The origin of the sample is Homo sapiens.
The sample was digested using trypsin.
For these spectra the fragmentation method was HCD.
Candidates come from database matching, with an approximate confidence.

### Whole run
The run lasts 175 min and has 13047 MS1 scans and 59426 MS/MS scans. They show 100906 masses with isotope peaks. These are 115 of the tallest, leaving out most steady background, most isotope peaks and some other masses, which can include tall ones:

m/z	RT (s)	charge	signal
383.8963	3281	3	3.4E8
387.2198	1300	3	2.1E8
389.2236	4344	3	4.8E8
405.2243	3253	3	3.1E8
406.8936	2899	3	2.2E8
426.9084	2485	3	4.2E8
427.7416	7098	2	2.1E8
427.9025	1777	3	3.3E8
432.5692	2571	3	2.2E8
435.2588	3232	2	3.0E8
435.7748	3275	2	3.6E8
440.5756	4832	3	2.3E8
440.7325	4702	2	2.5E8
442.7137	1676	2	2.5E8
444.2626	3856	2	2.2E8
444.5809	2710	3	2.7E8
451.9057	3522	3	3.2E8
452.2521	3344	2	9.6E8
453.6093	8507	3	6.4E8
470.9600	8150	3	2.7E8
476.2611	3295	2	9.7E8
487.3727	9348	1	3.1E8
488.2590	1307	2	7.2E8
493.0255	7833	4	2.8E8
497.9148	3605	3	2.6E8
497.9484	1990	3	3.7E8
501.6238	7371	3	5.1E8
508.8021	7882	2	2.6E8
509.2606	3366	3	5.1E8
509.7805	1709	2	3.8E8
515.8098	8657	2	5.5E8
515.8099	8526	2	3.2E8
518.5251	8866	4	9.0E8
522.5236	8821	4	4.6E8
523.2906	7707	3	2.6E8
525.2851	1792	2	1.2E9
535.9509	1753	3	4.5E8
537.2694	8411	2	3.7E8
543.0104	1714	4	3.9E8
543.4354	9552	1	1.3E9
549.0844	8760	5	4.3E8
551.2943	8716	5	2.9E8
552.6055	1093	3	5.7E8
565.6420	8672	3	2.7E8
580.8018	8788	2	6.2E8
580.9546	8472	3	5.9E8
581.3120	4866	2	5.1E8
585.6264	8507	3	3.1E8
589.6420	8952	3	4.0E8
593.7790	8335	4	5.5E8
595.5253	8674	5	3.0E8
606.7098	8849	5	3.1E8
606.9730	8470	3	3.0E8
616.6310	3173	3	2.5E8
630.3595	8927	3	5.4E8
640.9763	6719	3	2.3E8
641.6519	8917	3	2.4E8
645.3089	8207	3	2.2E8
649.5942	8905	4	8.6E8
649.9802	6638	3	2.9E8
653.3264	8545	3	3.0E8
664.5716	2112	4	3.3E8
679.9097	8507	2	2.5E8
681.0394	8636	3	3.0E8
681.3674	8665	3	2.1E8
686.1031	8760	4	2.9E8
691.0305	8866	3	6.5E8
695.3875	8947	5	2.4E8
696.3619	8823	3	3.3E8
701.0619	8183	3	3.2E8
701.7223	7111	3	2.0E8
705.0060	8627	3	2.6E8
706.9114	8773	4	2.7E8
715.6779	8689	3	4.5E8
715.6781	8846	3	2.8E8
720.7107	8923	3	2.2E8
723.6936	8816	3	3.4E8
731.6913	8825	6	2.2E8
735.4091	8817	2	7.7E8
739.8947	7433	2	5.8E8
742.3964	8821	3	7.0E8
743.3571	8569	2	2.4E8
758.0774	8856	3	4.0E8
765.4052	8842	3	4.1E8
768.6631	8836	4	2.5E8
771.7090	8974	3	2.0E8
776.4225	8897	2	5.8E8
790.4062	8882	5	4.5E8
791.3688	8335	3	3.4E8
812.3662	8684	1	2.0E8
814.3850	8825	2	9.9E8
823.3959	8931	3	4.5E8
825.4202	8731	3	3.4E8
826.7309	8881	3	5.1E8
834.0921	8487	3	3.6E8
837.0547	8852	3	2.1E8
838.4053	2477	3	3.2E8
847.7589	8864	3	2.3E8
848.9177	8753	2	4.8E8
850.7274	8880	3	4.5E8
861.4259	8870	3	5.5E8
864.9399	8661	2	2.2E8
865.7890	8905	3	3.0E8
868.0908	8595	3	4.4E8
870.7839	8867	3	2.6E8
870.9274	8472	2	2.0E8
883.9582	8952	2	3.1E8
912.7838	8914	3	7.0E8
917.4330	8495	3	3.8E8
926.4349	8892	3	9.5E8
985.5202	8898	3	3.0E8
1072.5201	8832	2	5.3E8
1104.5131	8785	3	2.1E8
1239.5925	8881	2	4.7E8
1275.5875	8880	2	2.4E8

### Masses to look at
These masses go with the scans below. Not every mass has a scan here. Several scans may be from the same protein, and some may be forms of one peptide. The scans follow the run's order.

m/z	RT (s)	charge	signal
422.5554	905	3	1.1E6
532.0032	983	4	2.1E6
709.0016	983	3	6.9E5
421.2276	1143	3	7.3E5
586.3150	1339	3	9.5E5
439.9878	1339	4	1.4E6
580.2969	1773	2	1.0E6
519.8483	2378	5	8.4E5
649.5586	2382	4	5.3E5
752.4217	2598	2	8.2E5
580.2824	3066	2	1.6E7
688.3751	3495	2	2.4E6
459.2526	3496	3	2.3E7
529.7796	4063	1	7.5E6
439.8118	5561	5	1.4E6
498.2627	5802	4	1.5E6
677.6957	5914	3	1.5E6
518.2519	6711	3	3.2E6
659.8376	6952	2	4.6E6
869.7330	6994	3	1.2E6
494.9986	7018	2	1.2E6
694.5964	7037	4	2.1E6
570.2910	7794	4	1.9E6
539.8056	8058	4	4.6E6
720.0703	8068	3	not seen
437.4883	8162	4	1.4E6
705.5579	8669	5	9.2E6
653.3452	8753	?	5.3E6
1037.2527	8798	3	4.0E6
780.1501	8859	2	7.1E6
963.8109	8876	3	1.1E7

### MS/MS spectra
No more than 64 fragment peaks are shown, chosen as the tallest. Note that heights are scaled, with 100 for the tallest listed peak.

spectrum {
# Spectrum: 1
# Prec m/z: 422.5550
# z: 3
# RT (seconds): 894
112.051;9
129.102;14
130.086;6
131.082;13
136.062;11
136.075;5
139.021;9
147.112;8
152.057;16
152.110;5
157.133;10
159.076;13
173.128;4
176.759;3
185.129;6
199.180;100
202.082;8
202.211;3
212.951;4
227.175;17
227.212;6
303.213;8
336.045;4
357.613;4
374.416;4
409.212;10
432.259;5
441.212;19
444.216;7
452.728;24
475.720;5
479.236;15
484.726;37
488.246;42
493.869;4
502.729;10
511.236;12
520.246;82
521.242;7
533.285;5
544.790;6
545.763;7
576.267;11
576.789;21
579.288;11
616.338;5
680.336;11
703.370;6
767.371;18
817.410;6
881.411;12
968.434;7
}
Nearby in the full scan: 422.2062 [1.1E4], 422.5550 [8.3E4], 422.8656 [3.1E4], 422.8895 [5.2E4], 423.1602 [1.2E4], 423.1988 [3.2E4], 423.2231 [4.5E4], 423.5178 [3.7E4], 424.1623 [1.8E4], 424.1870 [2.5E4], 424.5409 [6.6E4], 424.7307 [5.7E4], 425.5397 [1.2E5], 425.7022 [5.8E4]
Sequence: LIASNSTM(ox)ERK
Probability: 99%
Protein: Actin-like protein 6B (ACTL6B, O94805)
Annotation:
- 199.180: a2
- 520.246: y9^2+
- 488.246: y9-CH4SO^2+
- 484.726: y8^2+
- 452.728: y8-CH4SO^2+
- 576.789: y10^2+
- 441.212: y7^2+
- 767.371: y6
- 227.175: b2
- 129.102: y1-H2O
- 131.082: internal AS-CO
- 159.076: internal AS
- 511.236: y9-H2O^2+
- 881.411: y7
- 579.288: y4
- 680.336: y5
- 409.212: y7-CH4SO^2+
- 157.133: internal IA-CO
- 202.082: internal SN
- 303.213: y2
- 147.112: y1
- 968.434: y8
- 185.129: internal IA
- 130.086: y1-NH3
- 703.370: y6-CH4SO
- 544.790: y10-CH4SO^2+
- 817.410: y7-CH4SO
- 475.720: y8-H2O^2+
- 432.259: y3
- 152.110: y2^2+
- 616.338: y5-CH4SO

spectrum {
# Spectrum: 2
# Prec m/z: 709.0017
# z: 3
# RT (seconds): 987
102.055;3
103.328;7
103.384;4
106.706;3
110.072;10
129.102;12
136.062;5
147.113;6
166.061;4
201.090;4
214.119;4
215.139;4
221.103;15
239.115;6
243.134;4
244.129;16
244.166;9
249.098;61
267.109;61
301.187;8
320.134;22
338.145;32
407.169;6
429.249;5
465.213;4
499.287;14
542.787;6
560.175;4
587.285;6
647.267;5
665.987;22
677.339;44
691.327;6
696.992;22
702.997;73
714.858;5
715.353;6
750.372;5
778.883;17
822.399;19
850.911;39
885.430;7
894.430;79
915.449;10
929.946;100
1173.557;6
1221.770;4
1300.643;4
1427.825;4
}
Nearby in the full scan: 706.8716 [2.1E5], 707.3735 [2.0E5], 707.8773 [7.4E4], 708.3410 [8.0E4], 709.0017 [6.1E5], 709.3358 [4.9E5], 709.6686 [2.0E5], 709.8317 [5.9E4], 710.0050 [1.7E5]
Sequence: EHASGSGAQSEAAGRTEPTGPK
Probability: 99%
Protein: Nuclear mitotic apparatus protein 1 (NUMA1, Q14980)
Annotation:
- 929.946: y20^2+
- 894.430: y19^2+
- 702.997: p-H2O^3+
- 267.109: b2
- 249.098: b2-H2O
- 850.911: y18^2+
- 338.145: b3
- 320.134: b3-H2O
- 665.987: y21^3+
- 822.399: y17^2+
- 778.883: y16^2+
- 499.287: y5
- 129.102: y1-H2O
- 110.072: immonium H
- 244.166: y2
- 301.187: y3
- 885.430: y19-H2O^2+
- 147.113: y1
- 542.787: y11^2+
- 239.115: a2
- 407.169: b4-H2O
- 750.372: y15^2+
- 714.858: y14^2+
- 1300.643: y13
- 102.055: a1

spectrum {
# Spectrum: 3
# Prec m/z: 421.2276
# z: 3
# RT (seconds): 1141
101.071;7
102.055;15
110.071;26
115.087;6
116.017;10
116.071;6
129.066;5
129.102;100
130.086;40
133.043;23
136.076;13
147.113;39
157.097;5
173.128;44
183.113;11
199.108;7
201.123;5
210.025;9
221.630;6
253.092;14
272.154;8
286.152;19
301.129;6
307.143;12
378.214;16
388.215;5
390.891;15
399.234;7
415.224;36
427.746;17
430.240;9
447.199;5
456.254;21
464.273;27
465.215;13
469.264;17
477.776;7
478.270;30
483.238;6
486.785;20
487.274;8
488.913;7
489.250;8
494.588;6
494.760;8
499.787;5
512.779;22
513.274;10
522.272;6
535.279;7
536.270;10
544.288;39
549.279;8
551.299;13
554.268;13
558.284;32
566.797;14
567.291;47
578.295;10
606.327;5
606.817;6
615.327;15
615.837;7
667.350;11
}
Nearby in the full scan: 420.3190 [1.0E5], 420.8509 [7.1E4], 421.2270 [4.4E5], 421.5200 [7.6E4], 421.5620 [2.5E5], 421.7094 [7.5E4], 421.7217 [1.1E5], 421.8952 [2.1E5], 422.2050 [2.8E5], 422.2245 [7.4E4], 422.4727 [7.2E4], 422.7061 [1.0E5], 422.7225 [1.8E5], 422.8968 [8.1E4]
Sequence: ERREILGTC(cam)K
Probability: 99%
Protein: Vinculin (VCL, P18206)
Annotation:
- 129.102: y1-H2O
- 130.086: y1-NH3
- 147.113: y1
- 415.224: p-H2O^3+
- 558.284: b9^2+
- 478.270: b8^2+
- 133.043: immonium C(cam)
- 286.152: b2
- 469.264: b8-H2O^2+
- 427.746: b7^2+
- 378.214: y9^3+
- 102.055: a1
- 465.215: y4
- 554.268: b4-NH3
- 307.143: y2
- 667.350: b5-NH3
- 578.295: y5
- 549.279: b9-H2O^2+
- 399.234: b6^2+
- 221.630: b3^2+
- 447.199: y4-H2O

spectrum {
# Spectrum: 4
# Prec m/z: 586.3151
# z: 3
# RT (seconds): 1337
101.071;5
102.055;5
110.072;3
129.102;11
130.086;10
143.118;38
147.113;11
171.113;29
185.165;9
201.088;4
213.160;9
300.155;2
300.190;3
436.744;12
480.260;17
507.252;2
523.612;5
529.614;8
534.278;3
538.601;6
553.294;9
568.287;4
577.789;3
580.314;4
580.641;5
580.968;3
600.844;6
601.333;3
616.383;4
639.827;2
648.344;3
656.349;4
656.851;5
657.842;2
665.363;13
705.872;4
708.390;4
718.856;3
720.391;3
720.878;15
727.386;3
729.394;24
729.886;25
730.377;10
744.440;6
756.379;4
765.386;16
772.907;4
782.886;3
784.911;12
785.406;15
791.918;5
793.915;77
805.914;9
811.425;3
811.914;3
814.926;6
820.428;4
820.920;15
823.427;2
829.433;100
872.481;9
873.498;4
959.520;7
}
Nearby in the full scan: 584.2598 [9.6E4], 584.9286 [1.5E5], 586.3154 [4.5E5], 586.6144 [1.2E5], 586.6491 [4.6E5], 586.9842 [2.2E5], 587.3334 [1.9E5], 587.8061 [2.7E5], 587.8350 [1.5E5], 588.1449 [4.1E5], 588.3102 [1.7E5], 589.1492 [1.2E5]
Sequence: VAEQERTAQQLRAEK
Probability: 99%
Protein: Nuclear mitotic apparatus protein 1 (NUMA1, Q14980)
Annotation:
- 829.433: y14^2+
- 793.915: y13^2+
- 143.118: a2
- 171.113: b2
- 729.394: y12^2+
- 720.878: y12-NH3^2+
- 785.406: y13-NH3^2+
- 820.920: y14-NH3^2+
- 665.363: y11^2+
- 784.911: y13-H2O^2+
- 129.102: y1-H2O
- 147.113: y1
- 130.086: y1-NH3
- 553.294: y14^3+
- 805.914: b14^2+
- 529.614: y13^3+
- 600.844: y10^2+
- 744.440: y6
- 580.641: p-NH3^3+
- 656.851: y11-NH3^2+
- 102.055: immonium E
- 101.071: immonium Q
- 705.872: b12^2+
- 820.428: y14-H2O^2+
- 616.383: y5
- 201.088: internal AE
- 580.314: p-H2O^3+
- 720.391: y12-H2O^2+
- 300.155: b3
- 507.252: b9^2+

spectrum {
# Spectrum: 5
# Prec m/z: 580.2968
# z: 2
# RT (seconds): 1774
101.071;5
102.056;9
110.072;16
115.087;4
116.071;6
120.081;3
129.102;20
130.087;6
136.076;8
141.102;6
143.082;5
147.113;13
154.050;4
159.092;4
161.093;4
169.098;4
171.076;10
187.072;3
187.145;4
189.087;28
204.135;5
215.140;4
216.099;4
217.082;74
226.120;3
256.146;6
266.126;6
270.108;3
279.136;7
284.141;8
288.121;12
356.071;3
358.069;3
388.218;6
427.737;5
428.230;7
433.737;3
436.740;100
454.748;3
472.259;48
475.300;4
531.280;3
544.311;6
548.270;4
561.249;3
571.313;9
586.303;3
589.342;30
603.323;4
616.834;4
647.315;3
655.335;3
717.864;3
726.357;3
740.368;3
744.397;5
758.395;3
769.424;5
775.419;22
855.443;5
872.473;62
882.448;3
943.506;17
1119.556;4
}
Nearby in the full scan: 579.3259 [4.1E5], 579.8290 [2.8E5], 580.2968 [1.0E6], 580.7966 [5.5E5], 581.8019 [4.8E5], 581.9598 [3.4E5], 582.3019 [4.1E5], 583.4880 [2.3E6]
Sequence: SEAPWNTRAK
Probability: 99%
Protein: Actin-like protein 6B (ACTL6B, O94805) (or a close relative)
Annotation:
- 436.740: y7^2+
- 217.082: b2
- 872.473: y7
- 472.259: y8^2+
- 589.342: y5
- 189.087: a2
- 775.419: y6
- 129.102: y1-H2O
- 943.506: y8
- 147.113: y1
- 288.121: b3
- 102.056: immonium E
- 284.141: internal PW
- 428.230: y7-NH3^2+
- 256.146: internal PW-CO
- 388.218: y6^2+
- 130.087: y1-NH3
- 141.102: internal AP-CO
- 855.443: y7-NH3
- 427.737: y7-H2O^2+
- 475.300: y4
- 159.092: immonium W
- 169.098: internal AP
- 216.099: internal NT
- 655.335: internal PWNTR
- 758.395: y6-NH3
- 270.108: b3-H2O

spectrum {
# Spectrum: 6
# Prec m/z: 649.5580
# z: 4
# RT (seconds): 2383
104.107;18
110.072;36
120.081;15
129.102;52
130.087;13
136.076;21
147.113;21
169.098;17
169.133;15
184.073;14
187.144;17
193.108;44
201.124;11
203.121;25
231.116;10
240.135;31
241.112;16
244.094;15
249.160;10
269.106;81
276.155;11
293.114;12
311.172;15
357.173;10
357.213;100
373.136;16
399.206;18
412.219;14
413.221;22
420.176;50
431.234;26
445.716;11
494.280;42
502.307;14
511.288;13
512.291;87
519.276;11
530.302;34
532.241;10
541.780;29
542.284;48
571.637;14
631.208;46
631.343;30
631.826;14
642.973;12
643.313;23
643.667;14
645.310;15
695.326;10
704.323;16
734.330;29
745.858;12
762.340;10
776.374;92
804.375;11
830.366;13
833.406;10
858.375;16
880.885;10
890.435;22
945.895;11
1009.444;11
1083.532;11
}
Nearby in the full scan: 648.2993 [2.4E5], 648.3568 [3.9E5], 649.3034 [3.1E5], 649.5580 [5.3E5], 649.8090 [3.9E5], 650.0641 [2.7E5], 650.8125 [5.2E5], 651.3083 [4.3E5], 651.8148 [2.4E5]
Sequence: HMPVLKETHDERDSTGQDGVSEK
Probability: 90%
Protein: N-chimaerin (CHN1, P15882)
Annotation:
- 776.374: y21^3+
- 269.106: b2
- 129.102: y1-H2O
- 110.072: immonium H
- 147.113: y1
- 704.323: y13^2+
- 241.112: a2
- 830.366: y15^2+
- 130.087: y1-NH3
- 519.276: y5
- 276.155: y2
- 880.885: y16^2+

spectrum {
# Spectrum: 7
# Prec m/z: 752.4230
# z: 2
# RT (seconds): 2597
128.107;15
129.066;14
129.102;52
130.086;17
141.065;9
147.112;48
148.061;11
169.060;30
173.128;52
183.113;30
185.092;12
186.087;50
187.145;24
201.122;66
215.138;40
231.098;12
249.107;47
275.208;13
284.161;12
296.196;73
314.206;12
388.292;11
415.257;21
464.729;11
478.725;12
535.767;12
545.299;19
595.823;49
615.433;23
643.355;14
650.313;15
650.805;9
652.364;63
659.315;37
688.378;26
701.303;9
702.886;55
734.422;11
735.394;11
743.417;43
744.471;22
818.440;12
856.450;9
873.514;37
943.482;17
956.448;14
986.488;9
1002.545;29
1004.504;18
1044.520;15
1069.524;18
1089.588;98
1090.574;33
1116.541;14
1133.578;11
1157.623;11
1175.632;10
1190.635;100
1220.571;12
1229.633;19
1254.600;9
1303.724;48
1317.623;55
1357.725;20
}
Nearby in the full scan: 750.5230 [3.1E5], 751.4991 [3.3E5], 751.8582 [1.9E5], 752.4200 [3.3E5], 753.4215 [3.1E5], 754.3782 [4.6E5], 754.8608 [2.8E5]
Sequence: VTLTSEEEARLKK
Probability: 99%
Protein: L-lactate dehydrogenase A chain (LDHA, P00338)
Annotation:
- 1190.635: y10
- 1089.588: y9
- 296.196: b3-H2O
- 201.122: b2
- 652.364: y11^2+
- 702.886: y12^2+
- 129.102: y1-H2O
- 173.128: a2
- 595.823: y10^2+
- 147.112: y1
- 1303.724: y11
- 743.417: p-H2O^2+
- 215.138: internal TL
- 873.514: y7
- 183.113: b2-H2O
- 1002.545: y8
- 187.145: internal TL-CO
- 615.433: y5
- 744.471: y6
- 415.257: b4
- 1357.725: b12
- 545.299: y9^2+
- 1229.633: b11
- 130.086: y1-NH3
- 643.355: y11-H2O^2+
- 1116.541: b10
- 275.208: y2
- 314.206: b3
- 388.292: y3

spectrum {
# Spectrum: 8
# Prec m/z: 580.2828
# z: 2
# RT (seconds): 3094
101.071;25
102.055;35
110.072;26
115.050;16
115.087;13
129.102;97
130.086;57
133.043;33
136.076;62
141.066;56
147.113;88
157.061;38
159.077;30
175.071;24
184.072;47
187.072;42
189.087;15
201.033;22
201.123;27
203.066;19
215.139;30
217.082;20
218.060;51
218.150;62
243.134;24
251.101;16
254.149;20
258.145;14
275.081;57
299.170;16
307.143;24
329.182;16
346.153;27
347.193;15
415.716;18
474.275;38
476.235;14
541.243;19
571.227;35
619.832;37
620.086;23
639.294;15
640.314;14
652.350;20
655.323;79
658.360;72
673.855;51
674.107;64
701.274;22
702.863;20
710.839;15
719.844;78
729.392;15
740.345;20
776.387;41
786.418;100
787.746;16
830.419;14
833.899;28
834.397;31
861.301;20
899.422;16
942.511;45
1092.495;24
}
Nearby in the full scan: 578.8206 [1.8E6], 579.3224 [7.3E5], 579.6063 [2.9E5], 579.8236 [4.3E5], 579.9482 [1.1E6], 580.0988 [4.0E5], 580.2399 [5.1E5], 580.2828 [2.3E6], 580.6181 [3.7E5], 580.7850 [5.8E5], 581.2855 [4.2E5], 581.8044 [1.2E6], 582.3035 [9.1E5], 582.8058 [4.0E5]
Sequence: GC(cam)GVGAPSPMVK
Probability: 99%
Protein: Neuronal tyrosine-phosphorylated phosphoinositide-3-kinase adapter 1 (NYAP1, Q6ZVC0)
Annotation:
- 786.418: y8
- 129.102: y1-H2O
- 147.113: y1
- 658.360: y6
- 275.081: b3
- 130.086: y1-NH3
- 218.060: b2
- 942.511: y10
- 474.275: y4
- 133.043: immonium C(cam)
- 729.392: y7
Likely co-fragmented peptide: QGLC(cam)C(cam)SFC(cam)K/2 at m/z 580.24, with b3 299.170, y2 307.143, y4 541.243, y5 701.274, y6 861.301

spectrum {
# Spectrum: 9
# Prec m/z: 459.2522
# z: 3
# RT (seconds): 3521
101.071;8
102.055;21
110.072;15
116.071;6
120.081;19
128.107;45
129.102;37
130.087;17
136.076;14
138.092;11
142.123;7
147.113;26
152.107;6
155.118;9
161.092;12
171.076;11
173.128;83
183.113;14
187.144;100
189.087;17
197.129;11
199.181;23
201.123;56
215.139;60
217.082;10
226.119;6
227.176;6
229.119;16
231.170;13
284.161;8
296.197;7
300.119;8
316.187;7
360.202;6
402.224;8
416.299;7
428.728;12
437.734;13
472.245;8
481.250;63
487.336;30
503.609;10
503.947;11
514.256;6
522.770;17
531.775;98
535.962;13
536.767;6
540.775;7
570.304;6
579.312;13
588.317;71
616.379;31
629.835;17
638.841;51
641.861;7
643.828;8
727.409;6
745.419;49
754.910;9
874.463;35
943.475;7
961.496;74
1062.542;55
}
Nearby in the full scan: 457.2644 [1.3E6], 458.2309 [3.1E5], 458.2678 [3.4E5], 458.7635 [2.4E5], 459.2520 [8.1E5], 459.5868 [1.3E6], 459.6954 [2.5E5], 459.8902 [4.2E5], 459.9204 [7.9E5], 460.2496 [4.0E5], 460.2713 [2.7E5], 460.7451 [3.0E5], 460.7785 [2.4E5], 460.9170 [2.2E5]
Compared with scan 7, the neutral mass is about 128.10 Da lighter. Shared peaks include that scan's b2 and y1. Shifted by that mass: that scan's y5 to 487.336 (y4 here), y6 to 616.379 (y5 here), y7 to 745.419 (y6 here), y8 to 874.463 (y7 here), y9 to 961.496 (y8 here).
Sequence: VTLTSEEEARLK
Probability: 99%
Protein: L-lactate dehydrogenase A chain (LDHA, P00338)
Annotation:
- 187.144: internal TL-CO
- 531.775: y9^2+
- 173.128: a2
- 961.496: y8
- 588.317: y10^2+
- 481.250: y8^2+
- 215.139: internal TL
- 201.123: b2
- 1062.542: y9
- 638.841: y11^2+
- 745.419: y6
- 129.102: y1-H2O
- 874.463: y7
- 616.379: y5
- 487.336: y4
- 147.113: y1
- 102.055: immonium E
- 522.770: y9-H2O^2+
- 189.087: internal TS
- 629.835: y11-H2O^2+
- 130.087: y1-NH3
- 183.113: b2-H2O
- 579.312: y10-H2O^2+
- 437.734: y7^2+
- 161.092: internal TS-CO
- 428.728: y7-H2O^2+
- 197.129: internal TL-H2O
- 171.076: internal TS-H2O
- 217.082: internal SE
- 472.245: y8-H2O^2+
- 416.299: y3
- 316.187: internal TLT
- 296.197: b3-H2O
- 727.409: y6-H2O

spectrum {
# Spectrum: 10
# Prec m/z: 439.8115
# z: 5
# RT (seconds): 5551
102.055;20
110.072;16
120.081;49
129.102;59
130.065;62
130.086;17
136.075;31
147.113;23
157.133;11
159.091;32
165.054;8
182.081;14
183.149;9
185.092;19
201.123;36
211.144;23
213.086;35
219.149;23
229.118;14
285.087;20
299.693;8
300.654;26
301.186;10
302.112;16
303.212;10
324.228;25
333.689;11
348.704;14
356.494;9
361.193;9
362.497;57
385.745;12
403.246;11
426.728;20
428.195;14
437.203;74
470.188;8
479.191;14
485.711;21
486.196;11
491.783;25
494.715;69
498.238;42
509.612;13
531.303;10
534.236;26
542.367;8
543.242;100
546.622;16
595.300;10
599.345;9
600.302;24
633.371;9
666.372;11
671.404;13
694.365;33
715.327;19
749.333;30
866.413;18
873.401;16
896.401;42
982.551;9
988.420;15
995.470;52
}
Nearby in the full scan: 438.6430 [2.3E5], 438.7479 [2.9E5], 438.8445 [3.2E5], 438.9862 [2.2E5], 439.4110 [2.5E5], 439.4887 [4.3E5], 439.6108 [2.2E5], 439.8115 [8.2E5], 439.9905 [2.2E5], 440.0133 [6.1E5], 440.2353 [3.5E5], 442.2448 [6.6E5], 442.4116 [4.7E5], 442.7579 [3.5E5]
Sequence: VFRQYWDIPDGTDC(cam)HRK picked at isotope +2
Probability: 99%
Protein: NADH dehydrogenase [ubiquinone] 1 alpha subcomplex subunit 11 (NDUFA11, Q86Y39)
Annotation:
- 543.242: y9^2+
- 437.203: y7^2+
- 494.715: y8^2+
- 129.102: y1-H2O
- 362.497: y9^3+
- 995.470: b7
- 120.081: immonium F
- 498.238: b7^2+
- 201.123: internal DI-CO
- 213.086: internal PD
- 694.365: b5
- 159.091: immonium W
- 136.075: immonium Y
- 534.236: y9-H2O^2+
- 300.654: y4^2+
- 600.302: y4
- 219.149: a2
- 211.144: internal IP
- 147.113: y1
- 485.711: y8-H2O^2+
- 715.327: y5
- 185.092: internal PD-CO
- 130.086: y1-NH3
- 302.112: internal WD
- 873.401: y7
- 110.072: immonium H
- 988.420: y8
- 229.118: internal DI
- 428.195: y7-H2O^2+
- 666.372: a5
- 403.246: b3
- 531.303: b4
- 303.212: y2
- 595.300: internal FRQY
- 183.149: internal IP-CO

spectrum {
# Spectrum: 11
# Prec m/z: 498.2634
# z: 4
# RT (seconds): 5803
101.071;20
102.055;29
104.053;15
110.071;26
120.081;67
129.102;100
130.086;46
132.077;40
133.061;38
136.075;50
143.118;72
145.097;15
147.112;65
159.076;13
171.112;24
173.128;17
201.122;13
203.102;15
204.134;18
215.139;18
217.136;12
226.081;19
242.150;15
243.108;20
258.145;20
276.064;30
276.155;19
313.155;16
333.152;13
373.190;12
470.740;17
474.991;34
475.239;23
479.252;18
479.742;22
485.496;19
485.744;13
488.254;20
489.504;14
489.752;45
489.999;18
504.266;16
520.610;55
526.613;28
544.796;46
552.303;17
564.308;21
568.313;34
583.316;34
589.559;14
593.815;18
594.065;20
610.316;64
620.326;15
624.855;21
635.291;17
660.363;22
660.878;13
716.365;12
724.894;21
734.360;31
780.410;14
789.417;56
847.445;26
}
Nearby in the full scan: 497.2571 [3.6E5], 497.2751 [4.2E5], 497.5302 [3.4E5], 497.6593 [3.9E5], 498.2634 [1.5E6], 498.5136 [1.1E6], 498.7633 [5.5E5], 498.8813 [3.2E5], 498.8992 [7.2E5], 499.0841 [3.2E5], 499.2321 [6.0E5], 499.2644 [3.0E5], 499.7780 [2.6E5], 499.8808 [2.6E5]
Sequence: NQGIEEALKNRNFTVEK
Probability: 99%
Protein: Vinculin (VCL, P18206)
Annotation:
- 129.102: y1-H2O
- 120.081: immonium F
- 147.112: y1
- 789.417: y13^2+
- 130.086: y1-NH3
- 568.313: y9^2+
- 583.316: y15^3+
- 102.055: immonium E
- 526.613: y13^3+
- 624.855: y10^2+
- 564.308: y14^3+
- 724.894: y12^2+
- 243.108: b2
- 258.145: y2-H2O
- 101.071: immonium Q
- 276.155: y2
- 226.081: b2-NH3
- 504.266: y8^2+
- 780.410: y13-H2O^2+

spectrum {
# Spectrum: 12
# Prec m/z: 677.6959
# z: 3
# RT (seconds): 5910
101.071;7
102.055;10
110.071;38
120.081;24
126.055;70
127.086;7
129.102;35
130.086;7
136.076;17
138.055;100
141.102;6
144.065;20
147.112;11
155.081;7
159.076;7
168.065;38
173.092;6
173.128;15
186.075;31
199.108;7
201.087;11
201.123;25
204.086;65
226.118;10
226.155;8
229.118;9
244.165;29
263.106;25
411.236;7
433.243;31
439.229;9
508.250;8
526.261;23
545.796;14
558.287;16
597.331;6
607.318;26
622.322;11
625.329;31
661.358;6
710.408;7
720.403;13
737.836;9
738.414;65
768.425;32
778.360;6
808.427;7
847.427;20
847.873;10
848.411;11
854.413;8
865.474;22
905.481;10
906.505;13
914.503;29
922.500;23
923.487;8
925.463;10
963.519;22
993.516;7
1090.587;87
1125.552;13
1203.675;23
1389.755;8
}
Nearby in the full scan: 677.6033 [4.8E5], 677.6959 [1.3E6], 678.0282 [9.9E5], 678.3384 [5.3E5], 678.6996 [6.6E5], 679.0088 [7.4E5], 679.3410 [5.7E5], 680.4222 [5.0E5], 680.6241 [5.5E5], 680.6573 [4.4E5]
Sequence: VTTHSVLPAGPPLGAGEPK with O-linked sugar of composition HexNAc1 (+203.079 Da) (unlocalised)
Probability: 90%
Protein: Neuronal tyrosine-phosphorylated phosphoinositide-3-kinase adapter 1 (NYAP1, Q6ZVC0)
Annotation:
- 138.055: HexNAc fragment
- 1090.587: y12
- 204.086: HexNAc
- 738.414: b7
- 168.065: HexNAc-2H2O
- 110.071: immonium H
- 129.102: y1-H2O
- 768.425: y8
- 186.075: HexNAc-H2O
- 625.329: b6
- 433.243: y9^2+
- 244.165: y2
- 914.503: Y0^2+
- 607.318: b6-H2O
- 201.123: b2
- 922.500: y10
- 526.261: b5
- 1203.675: y13
- 865.474: y9
- 963.519: b10
- 144.065: HexNAc fragment
- 558.287: y6
- 173.128: a2
- 545.796: y12^2+
- 906.505: b9
- 720.403: b7-H2O
- 147.112: y1
- 102.055: immonium E
- 226.118: internal PAG
- 905.481: y10-NH3
- 439.229: b4
- 508.250: b5-H2O
- 226.155: y2-H2O
- 411.236: a4
- 130.086: y1-NH3
- 155.081: internal GP
- 127.086: internal GP-CO
- 597.331: a6

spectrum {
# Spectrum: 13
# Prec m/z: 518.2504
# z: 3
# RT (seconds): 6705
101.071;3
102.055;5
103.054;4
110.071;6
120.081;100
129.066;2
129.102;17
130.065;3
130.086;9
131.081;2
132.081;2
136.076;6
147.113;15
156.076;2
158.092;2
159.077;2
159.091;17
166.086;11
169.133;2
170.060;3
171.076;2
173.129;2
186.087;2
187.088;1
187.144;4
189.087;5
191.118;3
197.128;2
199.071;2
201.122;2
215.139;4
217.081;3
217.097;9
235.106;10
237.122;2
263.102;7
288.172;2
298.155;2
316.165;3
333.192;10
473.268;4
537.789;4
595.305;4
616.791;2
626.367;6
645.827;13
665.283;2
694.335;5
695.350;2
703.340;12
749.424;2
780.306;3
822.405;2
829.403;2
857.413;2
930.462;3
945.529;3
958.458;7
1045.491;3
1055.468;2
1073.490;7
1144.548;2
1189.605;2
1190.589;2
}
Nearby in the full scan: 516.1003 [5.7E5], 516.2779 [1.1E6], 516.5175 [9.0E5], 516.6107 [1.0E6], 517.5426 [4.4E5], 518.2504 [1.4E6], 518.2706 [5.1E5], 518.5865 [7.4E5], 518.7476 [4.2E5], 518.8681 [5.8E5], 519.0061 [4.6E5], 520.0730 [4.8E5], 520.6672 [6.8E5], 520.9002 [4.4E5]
Sequence: FDTDEYRPPVWK
Probability: 99%
Protein: N-chimaerin (CHN1, P15882)
Annotation:
- 120.081: immonium F
- 159.091: immonium W
- 129.102: y1-H2O
- 147.113: y1
- 645.827: y10^2+
- 703.340: y11^2+
- 333.192: y2
- 235.106: a2
- 130.086: y1-NH3
- 263.102: b2
- 136.076: immonium Y
- 626.367: y5
- 694.335: y11-H2O^2+
- 102.055: immonium E
- 189.087: internal DT-CO
- 595.305: y9^2+
- 537.789: y8^2+
- 473.268: y7^2+
- 217.081: internal DT
- 945.529: y7
- 316.165: y2-NH3
- 197.128: internal PV
- 1189.605: y9
- 169.133: internal PV-CO
- 199.071: internal DT-H2O

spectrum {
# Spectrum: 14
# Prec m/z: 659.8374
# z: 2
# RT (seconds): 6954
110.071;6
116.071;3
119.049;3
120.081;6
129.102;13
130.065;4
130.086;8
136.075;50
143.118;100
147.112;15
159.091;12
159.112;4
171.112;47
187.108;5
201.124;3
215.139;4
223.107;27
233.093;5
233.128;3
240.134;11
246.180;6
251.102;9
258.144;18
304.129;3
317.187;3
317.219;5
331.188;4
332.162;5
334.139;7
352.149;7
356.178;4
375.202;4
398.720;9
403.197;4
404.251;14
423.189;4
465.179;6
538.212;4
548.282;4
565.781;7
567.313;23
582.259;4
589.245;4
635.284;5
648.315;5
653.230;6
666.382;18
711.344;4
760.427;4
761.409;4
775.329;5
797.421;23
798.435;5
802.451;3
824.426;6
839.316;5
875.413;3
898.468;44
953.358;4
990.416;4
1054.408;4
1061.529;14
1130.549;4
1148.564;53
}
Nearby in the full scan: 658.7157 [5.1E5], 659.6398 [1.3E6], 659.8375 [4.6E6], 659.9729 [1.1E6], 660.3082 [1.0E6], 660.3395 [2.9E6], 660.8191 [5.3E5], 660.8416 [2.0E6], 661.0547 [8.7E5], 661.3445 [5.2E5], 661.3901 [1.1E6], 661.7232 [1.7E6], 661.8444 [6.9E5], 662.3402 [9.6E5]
Sequence: AVSYTMVYSAVK
Probability: 99%
Protein: Neuronal tyrosine-phosphorylated phosphoinositide-3-kinase adapter 1 (NYAP1, Q6ZVC0)
Annotation:
- 143.118: a2
- 1148.564: y10
- 136.075: immonium Y
- 171.112: b2
- 898.468: y8
- 223.107: internal SY-CO
- 797.421: y7
- 567.313: y5
- 258.144: b3
- 666.382: y6
- 147.112: y1
- 404.251: y4
- 1061.529: y9
- 129.102: y1-H2O
- 240.134: b3-H2O
- 251.102: internal SY
- 130.086: y1-NH3
- 352.149: internal SYT
- 565.781: y10-H2O^2+
- 334.139: internal SYT-H2O
- 246.180: y2
- 187.108: internal VS
- 317.219: y3
- 635.284: b6-H2O
- 332.162: internal TMV
- 233.093: internal TM
- 159.112: internal VS-CO
- 1130.549: y10-H2O
- 403.197: b4-H2O

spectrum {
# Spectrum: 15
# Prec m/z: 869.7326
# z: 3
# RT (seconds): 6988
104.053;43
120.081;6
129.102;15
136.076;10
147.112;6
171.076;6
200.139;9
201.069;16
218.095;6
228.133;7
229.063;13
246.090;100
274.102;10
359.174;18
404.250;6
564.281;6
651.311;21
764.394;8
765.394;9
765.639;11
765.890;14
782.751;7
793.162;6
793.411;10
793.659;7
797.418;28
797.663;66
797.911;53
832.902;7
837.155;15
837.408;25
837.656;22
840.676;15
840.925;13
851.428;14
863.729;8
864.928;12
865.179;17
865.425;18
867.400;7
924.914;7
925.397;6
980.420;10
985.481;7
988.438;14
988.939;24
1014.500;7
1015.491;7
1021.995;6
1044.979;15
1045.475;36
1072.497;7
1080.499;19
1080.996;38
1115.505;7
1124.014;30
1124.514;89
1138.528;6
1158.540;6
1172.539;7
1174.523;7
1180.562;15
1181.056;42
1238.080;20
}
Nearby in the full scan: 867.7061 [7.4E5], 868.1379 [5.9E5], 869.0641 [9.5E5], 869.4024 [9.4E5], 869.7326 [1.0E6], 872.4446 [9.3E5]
Sequence: MNLSAIQDREIC(cam)C(cam)YSISC(cam)KEK picked at isotope +2
Probability: 98%
Protein: ADP-ribosylation factor-like protein 8B (ARL8B, Q9NVJ2) (or a close relative)
Annotation:
- 246.090: b2
- 1124.514: y18^2+ M+1
- 104.053: immonium M
- 1181.056: y19^2+ M+1
- 1080.996: y17^2+ M+1
- 1045.475: y16^2+ M+1
- 1124.014: y18^2+
- 988.939: y15^2+ M+1
- 651.311: y5
- 1080.499: y17^2+
- 359.174: b3
- 129.102: y1-H2O
- 1044.979: y16^2+
- 1180.562: y19^2+
- 851.428: y7
- 988.438: y15^2+
- 229.063: b2-NH3
- 136.076: immonium Y
- 765.394: y6 M+1
- 764.394: y6
- 1014.500: y8
- 1174.523: y9
- 1115.505: y18-NH3^2+
- 218.095: a2
- 147.112: y1
- 404.250: y3
- 564.281: y4

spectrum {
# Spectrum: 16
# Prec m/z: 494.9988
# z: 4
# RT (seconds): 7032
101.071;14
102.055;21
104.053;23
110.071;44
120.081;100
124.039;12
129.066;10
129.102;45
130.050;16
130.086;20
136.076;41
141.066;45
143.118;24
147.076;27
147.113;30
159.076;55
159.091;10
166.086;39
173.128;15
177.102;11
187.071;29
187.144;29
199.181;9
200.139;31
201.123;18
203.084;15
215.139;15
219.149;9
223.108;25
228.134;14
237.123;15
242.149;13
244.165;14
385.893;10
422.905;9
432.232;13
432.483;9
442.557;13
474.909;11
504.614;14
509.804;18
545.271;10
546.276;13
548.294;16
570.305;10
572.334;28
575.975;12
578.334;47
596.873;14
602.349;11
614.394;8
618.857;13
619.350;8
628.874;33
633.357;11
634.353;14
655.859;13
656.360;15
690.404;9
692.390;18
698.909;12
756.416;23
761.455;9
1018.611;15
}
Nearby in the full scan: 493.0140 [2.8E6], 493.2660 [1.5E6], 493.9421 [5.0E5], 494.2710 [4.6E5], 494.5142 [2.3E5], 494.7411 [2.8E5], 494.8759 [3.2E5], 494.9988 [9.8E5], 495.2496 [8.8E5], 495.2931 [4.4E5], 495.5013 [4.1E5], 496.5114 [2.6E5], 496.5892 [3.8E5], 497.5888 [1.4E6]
Sequence: GEMM(ox)DLQHGSLFLRTPK picked at isotope +1
Probability: 55%
Alternatives: GEM(ox)MDLQHGSLFLRTPK picked at isotope +1 - 40%
Protein: L-lactate dehydrogenase A chain (LDHA, P00338)
Annotation under the best match:
- 120.081: immonium F
- 159.076: a2
- 578.334: y10^2+
- 129.102: y1-H2O
- 110.071: immonium H
- 147.113: y1
- 187.071: b2
- 756.416: y13^2+
- 104.053: immonium M
- 102.055: immonium E
- 130.086: y1-NH3
- 509.804: y9^2+
- 1018.611: y9
- 244.165: y2
- 504.614: y13^3+
- 101.071: immonium Q
- 698.909: y12^2+
- 633.357: y11-H2O^2+
- 385.893: y10^3+
- 761.455: y6
- 614.394: y5

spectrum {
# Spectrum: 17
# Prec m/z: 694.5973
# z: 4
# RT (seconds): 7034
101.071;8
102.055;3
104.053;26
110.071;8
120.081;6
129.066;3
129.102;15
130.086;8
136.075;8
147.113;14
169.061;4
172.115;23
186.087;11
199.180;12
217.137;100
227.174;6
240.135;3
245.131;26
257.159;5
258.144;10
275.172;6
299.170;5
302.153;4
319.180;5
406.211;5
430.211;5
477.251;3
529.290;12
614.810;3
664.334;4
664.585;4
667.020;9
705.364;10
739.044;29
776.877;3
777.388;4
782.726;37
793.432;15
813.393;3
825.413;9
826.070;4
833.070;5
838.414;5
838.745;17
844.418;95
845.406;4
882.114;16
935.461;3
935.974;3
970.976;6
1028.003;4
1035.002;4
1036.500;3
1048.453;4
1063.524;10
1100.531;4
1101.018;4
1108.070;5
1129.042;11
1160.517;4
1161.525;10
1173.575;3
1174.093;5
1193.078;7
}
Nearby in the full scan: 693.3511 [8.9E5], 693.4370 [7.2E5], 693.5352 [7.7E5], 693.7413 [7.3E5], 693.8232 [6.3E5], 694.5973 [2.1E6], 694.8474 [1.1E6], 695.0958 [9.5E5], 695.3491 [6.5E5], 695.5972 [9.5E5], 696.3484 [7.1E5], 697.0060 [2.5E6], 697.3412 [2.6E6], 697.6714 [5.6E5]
Sequence: MLGQMTDQVADLRARGQGSSPVAMQK
Probability: 99%
Protein: Vinculin (VCL, P18206)
Annotation:
- 217.137: a2
- 844.418: y24^3+
- 782.726: y22^3+
- 739.044: y21^3+
- 245.131: b2
- 104.053: immonium M
- 882.114: y25^3+
- 129.102: y1-H2O
- 793.432: y15^2+
- 147.113: y1
- 529.290: y15^3+
- 186.087: internal GQ
- 258.144: y2-NH3
- 705.364: y20^3+
- 825.413: y23^3+
- 667.020: y19^3+
- 101.071: immonium Q
- 130.086: y1-NH3
- 275.172: y2
- 406.211: y3
- 1108.070: y21^2+
- 299.170: internal LGQ
- 257.159: y2-H2O
- 430.211: b4
- 1100.531: b21^2+
- 302.153: b3
- 1173.575: y22^2+
- 477.251: y4
- 614.810: y12-NH3^2+

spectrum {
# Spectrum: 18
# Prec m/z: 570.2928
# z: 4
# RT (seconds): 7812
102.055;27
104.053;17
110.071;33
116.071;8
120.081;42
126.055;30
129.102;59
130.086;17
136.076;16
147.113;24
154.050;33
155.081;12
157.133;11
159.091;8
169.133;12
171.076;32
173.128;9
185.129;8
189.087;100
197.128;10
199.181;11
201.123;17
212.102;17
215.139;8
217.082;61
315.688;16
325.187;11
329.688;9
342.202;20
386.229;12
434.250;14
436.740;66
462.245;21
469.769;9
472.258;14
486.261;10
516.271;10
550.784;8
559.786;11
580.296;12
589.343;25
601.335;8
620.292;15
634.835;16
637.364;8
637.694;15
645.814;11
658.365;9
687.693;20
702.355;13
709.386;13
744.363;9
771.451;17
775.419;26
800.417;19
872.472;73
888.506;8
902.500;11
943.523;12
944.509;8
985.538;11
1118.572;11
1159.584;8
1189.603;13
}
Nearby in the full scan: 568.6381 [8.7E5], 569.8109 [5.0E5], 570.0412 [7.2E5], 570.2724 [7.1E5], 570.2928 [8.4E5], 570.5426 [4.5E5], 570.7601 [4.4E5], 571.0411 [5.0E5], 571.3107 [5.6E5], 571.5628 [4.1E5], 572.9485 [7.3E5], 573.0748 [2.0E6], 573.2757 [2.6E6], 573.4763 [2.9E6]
Sequence: SEPNLHPVLMSEAPWNTRAK picked at isotope +1
Probability: 99%
Protein: Actin-like protein 6B (ACTL6B, O94805)
Annotation:
- 189.087: a2
- 872.472: y7
- 436.740: y7^2+
- 217.082: b2
- 129.102: y1-H2O
- 110.071: immonium H
- 102.055: immonium E
- 775.419: y6
- 589.343: y5
- 147.113: y1
- 462.245: internal PNLH
- 687.693: y18^3+
- 800.417: y14^2+
- 104.053: immonium M
- 201.123: y2-NH3
- 212.102: internal PN
- 130.086: y1-NH3
- 472.258: y8^2+
- 702.355: y12^2+
- 580.296: y10^2+
- 169.133: internal PV-CO
- 559.786: b10^2+
- 1118.572: b10
- 325.187: internal PNL
- 645.814: y11^2+
- 197.128: internal PV
- 658.365: internal PNLHPV
- 550.784: b10-H2O^2+
- 1159.584: y10
- 159.091: immonium W

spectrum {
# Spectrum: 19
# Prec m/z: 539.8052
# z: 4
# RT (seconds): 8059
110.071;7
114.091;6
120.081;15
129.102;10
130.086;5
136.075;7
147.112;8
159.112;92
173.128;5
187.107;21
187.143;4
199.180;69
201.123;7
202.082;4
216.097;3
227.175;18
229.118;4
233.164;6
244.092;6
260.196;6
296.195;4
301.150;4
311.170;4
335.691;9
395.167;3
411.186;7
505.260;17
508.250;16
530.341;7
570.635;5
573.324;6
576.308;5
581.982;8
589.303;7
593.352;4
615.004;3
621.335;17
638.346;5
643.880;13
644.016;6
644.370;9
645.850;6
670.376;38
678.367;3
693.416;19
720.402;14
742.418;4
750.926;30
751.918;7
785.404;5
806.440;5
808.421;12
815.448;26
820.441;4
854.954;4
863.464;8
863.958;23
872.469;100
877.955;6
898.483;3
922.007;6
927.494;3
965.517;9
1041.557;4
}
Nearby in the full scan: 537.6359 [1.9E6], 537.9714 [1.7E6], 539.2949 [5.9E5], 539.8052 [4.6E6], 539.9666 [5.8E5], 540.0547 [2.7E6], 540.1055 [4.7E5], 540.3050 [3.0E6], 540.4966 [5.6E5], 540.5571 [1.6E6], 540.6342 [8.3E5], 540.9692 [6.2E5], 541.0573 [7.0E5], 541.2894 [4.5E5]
Sequence: IISVNEDVTLRSALDRNLK
Probability: 99%
Protein: Phosphatidate cytidylyltransferase, mitochondrial (TAMM41, Q96BW9)
Annotation:
- 872.469: y15^2+
- 159.112: internal SV-CO
- 199.180: a2
- 750.926: y13^2+
- 815.448: y14^2+
- 863.958: y15-NH3^2+
- 187.107: internal SV
- 693.416: y12^2+
- 227.175: b2
- 643.880: y11^2+
- 129.102: y1-H2O
- 965.517: y17^2+
- 581.982: y15^3+
- 147.112: y1
- 863.464: y15-H2O^2+
- 201.123: internal IS
- 530.341: y4
- 644.016: y17^3+
- 922.007: y16^2+
- 260.196: y2
- 244.092: internal NE
- 130.086: y1-NH3
- 806.440: y14-H2O^2+
- 638.346: b6-H2O
- 173.128: internal IS-CO
- 742.418: y13-NH3^2+
- 593.352: y10^2+
- 301.150: internal SVN
- 229.118: internal LD
- 296.195: b3-H2O
- 615.004: y16^3+
- 216.097: internal NE-CO
Likely co-fragmented peptide: HEQILVLDPPTDLK/3 at m/z 539.97, with b3 395.167, b4 508.250, y5 573.324, b5 621.335, y6 670.376, b6 720.402, y7 785.404, y8 898.483

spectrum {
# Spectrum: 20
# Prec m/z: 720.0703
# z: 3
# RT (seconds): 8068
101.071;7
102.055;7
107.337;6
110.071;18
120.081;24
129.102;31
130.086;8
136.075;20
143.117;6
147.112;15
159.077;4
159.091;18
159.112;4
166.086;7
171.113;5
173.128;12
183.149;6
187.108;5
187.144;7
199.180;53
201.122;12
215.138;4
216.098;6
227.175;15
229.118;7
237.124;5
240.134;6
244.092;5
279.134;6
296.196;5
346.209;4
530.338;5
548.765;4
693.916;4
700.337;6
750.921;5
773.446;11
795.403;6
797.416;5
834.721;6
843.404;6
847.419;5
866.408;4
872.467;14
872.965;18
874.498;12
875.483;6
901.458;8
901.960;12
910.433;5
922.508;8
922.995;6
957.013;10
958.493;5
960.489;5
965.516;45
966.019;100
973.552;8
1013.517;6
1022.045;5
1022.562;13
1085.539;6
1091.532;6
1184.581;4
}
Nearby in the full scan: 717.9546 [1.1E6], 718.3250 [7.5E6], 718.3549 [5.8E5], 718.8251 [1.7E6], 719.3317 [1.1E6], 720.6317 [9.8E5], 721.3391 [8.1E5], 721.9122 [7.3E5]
Sequence: IISVNEDVTLRSALDRNLK picked at isotope +2
Probability: 75%
Alternatives: IISVN(deam)EDVTLRSALDRNLK picked at isotope +1 - 10%
Protein: Phosphatidate cytidylyltransferase, mitochondrial (TAMM41, Q96BW9)
Annotation under the best match:
- 966.019: y17^2+ M+1
- 199.180: a2
- 965.516: y17^2+
- 129.102: y1-H2O
- 872.965: y15^2+ M+1
- 227.175: b2
- 147.112: y1
- 872.467: y15^2+
- 957.013: y17-NH3^2+
- 130.086: y1-NH3
- 102.055: immonium E
- 530.338: y4
- 296.196: b3-H2O
- 1022.045: y18^2+
- 750.921: y13^2+

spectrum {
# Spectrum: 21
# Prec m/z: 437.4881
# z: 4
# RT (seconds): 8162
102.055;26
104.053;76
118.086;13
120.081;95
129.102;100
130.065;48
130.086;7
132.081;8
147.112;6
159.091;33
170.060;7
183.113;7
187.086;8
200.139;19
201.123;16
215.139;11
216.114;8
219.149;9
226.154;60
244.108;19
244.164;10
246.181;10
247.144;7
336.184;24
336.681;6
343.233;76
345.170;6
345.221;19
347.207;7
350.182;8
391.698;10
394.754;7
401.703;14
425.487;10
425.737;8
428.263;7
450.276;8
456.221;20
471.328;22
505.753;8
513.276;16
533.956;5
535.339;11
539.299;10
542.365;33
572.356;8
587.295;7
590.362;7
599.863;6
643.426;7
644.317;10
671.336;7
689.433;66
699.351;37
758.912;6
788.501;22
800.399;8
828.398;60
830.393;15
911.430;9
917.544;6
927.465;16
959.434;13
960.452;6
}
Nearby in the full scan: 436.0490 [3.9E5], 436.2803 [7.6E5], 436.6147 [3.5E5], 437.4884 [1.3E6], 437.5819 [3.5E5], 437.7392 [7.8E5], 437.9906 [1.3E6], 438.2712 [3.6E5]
Sequence: MGRLEGWEVFAKPKV
Probability: 99%
Protein: NADH dehydrogenase [ubiquinone] 1 alpha subcomplex subunit 11 (NDUFA11, Q86Y39)
Annotation:
- 120.081: immonium F
- 104.053: immonium M
- 343.233: y3
- 689.433: y6
- 226.154: internal KP
- 159.091: immonium W
- 542.365: y5
- 102.055: immonium E
- 471.328: y4
- 788.501: y7
- 244.108: internal GW
- 345.221: y6^2+
- 200.139: internal AK
- 830.393: b7
- 118.086: y1
- 959.434: b8
- 539.299: y14^3+
- 246.181: y2
- 644.317: b6
- 219.149: internal VF-CO
- 216.114: internal GW-CO
- 347.207: internal FAK
- 394.754: y7^2+
- 587.295: b5
- 247.144: internal VF
- 345.170: b3
- 917.544: y8

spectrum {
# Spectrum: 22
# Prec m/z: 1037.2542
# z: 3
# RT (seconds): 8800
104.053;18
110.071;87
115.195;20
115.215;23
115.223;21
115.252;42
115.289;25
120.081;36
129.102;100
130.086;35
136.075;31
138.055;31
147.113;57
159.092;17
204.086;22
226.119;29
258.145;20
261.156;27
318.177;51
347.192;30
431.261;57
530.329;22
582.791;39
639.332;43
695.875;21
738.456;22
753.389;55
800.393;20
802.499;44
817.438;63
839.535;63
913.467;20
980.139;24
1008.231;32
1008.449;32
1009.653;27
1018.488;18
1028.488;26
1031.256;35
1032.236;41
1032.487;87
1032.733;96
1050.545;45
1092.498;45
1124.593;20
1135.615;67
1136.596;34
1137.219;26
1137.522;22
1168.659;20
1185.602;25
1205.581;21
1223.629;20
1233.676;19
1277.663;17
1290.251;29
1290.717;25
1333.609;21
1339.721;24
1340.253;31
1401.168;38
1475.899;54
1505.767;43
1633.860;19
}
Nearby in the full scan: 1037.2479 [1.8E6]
Sequence: IEASRNELHNLLDKPQLQGIPVLVLGNK picked at isotope +1
Probability: 99%
Protein: ADP-ribosylation factor-like protein 8B (ARL8B, Q9NVJ2)
Annotation:
- 129.102: y1-H2O
- 110.071: immonium H
- 1135.615: b20^2+
- 817.438: b14^2+
- 839.535: y8
- 431.261: y4
- 147.113: y1
- 753.389: b13^2+
- 1475.899: y14
- 318.177: y3
- 802.499: y15^2+
- 1505.767: b13
- 639.332: b11^2+
- 582.791: b10^2+
- 130.086: y1-NH3
- 1031.256: p-NH3^3+
- 226.119: internal PQ
- 261.156: y2
- 530.329: y5
- 738.456: y14^2+
- 695.875: b12^2+
- 800.393: b7
- 913.467: b8
- 1233.676: b22^2+
- 1633.860: b14
- 1277.663: b11

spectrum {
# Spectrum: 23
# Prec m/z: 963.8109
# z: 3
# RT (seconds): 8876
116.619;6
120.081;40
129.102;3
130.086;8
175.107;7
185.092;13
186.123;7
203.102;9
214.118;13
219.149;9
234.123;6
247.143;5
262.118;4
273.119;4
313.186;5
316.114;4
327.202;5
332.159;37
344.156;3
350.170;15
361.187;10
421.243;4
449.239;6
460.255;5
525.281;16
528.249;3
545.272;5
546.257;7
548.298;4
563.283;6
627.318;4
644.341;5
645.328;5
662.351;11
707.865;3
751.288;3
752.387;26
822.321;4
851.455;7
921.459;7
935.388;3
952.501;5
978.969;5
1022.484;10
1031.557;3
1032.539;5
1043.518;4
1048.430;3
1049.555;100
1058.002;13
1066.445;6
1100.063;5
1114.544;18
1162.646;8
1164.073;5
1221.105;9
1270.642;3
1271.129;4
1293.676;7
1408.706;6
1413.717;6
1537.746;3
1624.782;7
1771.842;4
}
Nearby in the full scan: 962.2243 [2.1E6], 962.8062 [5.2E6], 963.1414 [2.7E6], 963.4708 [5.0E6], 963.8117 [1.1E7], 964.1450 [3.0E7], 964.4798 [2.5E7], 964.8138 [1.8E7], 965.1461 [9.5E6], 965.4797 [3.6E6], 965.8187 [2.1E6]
Sequence: TTFVNVIASGQFSEDMIPTVGFNMRK
Probability: 99%
Protein: ADP-ribosylation factor-like protein 8B (ARL8B, Q9NVJ2)
Annotation:
- 1049.555: y9
- 120.081: immonium F
- 332.159: b3-H2O
- 752.387: y6
- 1114.544: y20^2+
- 525.281: y9^2+
- 350.170: b3
- 214.118: internal VN
- 1058.002: y19^2+
- 185.092: b2-H2O
- 662.351: b6
- 1022.484: y18^2+
- 361.187: internal FVN
- 203.102: b2
- 1221.105: y22^2+
- 219.149: internal FV-CO
- 1162.646: y10
- 130.086: y1-NH3
- 1293.676: y11
- 1624.782: y14
- 175.107: a2
- 546.257: b5-NH3
- 851.455: y7
- 186.123: internal VN-CO
- 1408.706: y12
- 449.239: b4
- 563.283: b5
- 234.123: internal FN-CO
- 645.328: b6-NH3
- 313.186: internal VNV
- 460.255: internal FVNV
- 978.969: y17^2+
- 644.341: b6-H2O
- 327.202: internal NVI
- 247.143: internal FV
- 545.272: b5-H2O
- 1164.073: y21^2+
- 952.501: y8
- 1771.842: y15
- 262.118: internal FN
- 548.298: y4
- 273.119: internal SGQ
- 421.243: a4
- 1537.746: y13
- 129.102: y1-H2O
- 1270.642: y23^2+
- 344.156: internal ASGQ

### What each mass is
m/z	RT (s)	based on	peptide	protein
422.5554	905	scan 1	LIASNSTM(ox)ERK	ACTL6B
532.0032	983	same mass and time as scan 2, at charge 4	EHASGSGAQSEAAGRTEPTGPK	NUMA1
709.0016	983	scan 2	EHASGSGAQSEAAGRTEPTGPK	NUMA1
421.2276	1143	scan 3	ERREILGTC(cam)K	VCL
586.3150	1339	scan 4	VAEQERTAQQLRAEK	NUMA1
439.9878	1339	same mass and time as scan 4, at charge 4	VAEQERTAQQLRAEK	NUMA1
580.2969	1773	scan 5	SEAPWNTRAK	ACTL6B (or a close relative)
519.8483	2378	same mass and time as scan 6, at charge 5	HMPVLKETHDERDSTGQDGVSEK	CHN1
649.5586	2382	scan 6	HMPVLKETHDERDSTGQDGVSEK	CHN1
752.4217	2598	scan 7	VTLTSEEEARLKK	LDHA
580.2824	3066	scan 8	GC(cam)GVGAPSPMVK	NYAP1
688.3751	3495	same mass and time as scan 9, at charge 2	VTLTSEEEARLK	LDHA
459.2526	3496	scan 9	VTLTSEEEARLK	LDHA
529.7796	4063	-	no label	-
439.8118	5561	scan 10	VFRQYWDIPDGTDC(cam)HRK picked at isotope +2	NDUFA11
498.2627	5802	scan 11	NQGIEEALKNRNFTVEK	VCL
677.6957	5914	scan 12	VTTHSVLPAGPPLGAGEPK + O-linked sugar of composition HexNAc1 (+203.079 Da) (site open)	NYAP1
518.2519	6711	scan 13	FDTDEYRPPVWK	CHN1
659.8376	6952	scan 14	AVSYTMVYSAVK	NYAP1
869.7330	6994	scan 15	MNLSAIQDREIC(cam)C(cam)YSISC(cam)KEK picked at isotope +2	ARL8B (or a close relative)
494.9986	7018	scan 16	GEMM(ox)DLQHGSLFLRTPK picked at isotope +1 (site uncertain)	LDHA
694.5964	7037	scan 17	MLGQMTDQVADLRARGQGSSPVAMQK	VCL
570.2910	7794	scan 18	SEPNLHPVLMSEAPWNTRAK picked at isotope +1	ACTL6B
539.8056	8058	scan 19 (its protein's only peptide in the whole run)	IISVNEDVTLRSALDRNLK	TAMM41 (rests on one peptide)
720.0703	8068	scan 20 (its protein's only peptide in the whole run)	IISVNEDVTLRSALDRNLK picked at isotope +2 (uncertain)	TAMM41 (rests on one peptide)
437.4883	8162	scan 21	MGRLEGWEVFAKPKV	NDUFA11
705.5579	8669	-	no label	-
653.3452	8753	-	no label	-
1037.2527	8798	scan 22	IEASRNELHNLLDKPQLQGIPVLVLGNK picked at isotope +1	ARL8B
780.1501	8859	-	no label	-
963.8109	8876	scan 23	TTFVNVIASGQFSEDMIPTVGFNMRK	ARL8B

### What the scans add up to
- Scans 1, 5 and 18: 3 peptides of Actin-like protein 6B (ACTL6B, O94805). These scans cover residues 110-129 and 377-387 of its 426 residues. 1 of the peptides could also come from a close relative.
- Scans 2 and 4: 2 peptides of Nuclear mitotic apparatus protein 1 (NUMA1, Q14980). These scans cover residues 1100-1121 and 1416-1430 of its 2115 residues.
- Scans 3, 11 and 17: 3 peptides of Vinculin (VCL, P18206). These scans cover residues 220-236 and 317-352 of its 1134 residues.
- Scans 6 and 13: 2 peptides of N-chimaerin (CHN1, P15882). These scans cover residues 6-17 and 160-182 of its 459 residues.
- Scans 7, 9 and 16: 3 peptides of L-lactate dehydrogenase A chain (LDHA, P00338). These scans cover residues 60-76 and 306-318 of its 332 residues.
- Scans 8, 12 and 14: 3 peptides of Neuronal tyrosine-phosphorylated phosphoinositide-3-kinase adapter 1 (NYAP1, Q6ZVC0). These scans cover residues 457-487 and 576-587 of its 841 residues.
- Scans 10 and 21: 2 peptides of NADH dehydrogenase [ubiquinone] 1 alpha subcomplex subunit 11 (NDUFA11, Q86Y39). These scans cover residues 5-21 and 127-141 of its 141 residues.
- Scans 15, 22 and 23: 3 peptides of ADP-ribosylation factor-like protein 8B (ARL8B, Q9NVJ2). These scans cover residues 34-59, 104-131 and 147-167 of its 186 residues. 1 of the peptides could also come from a close relative.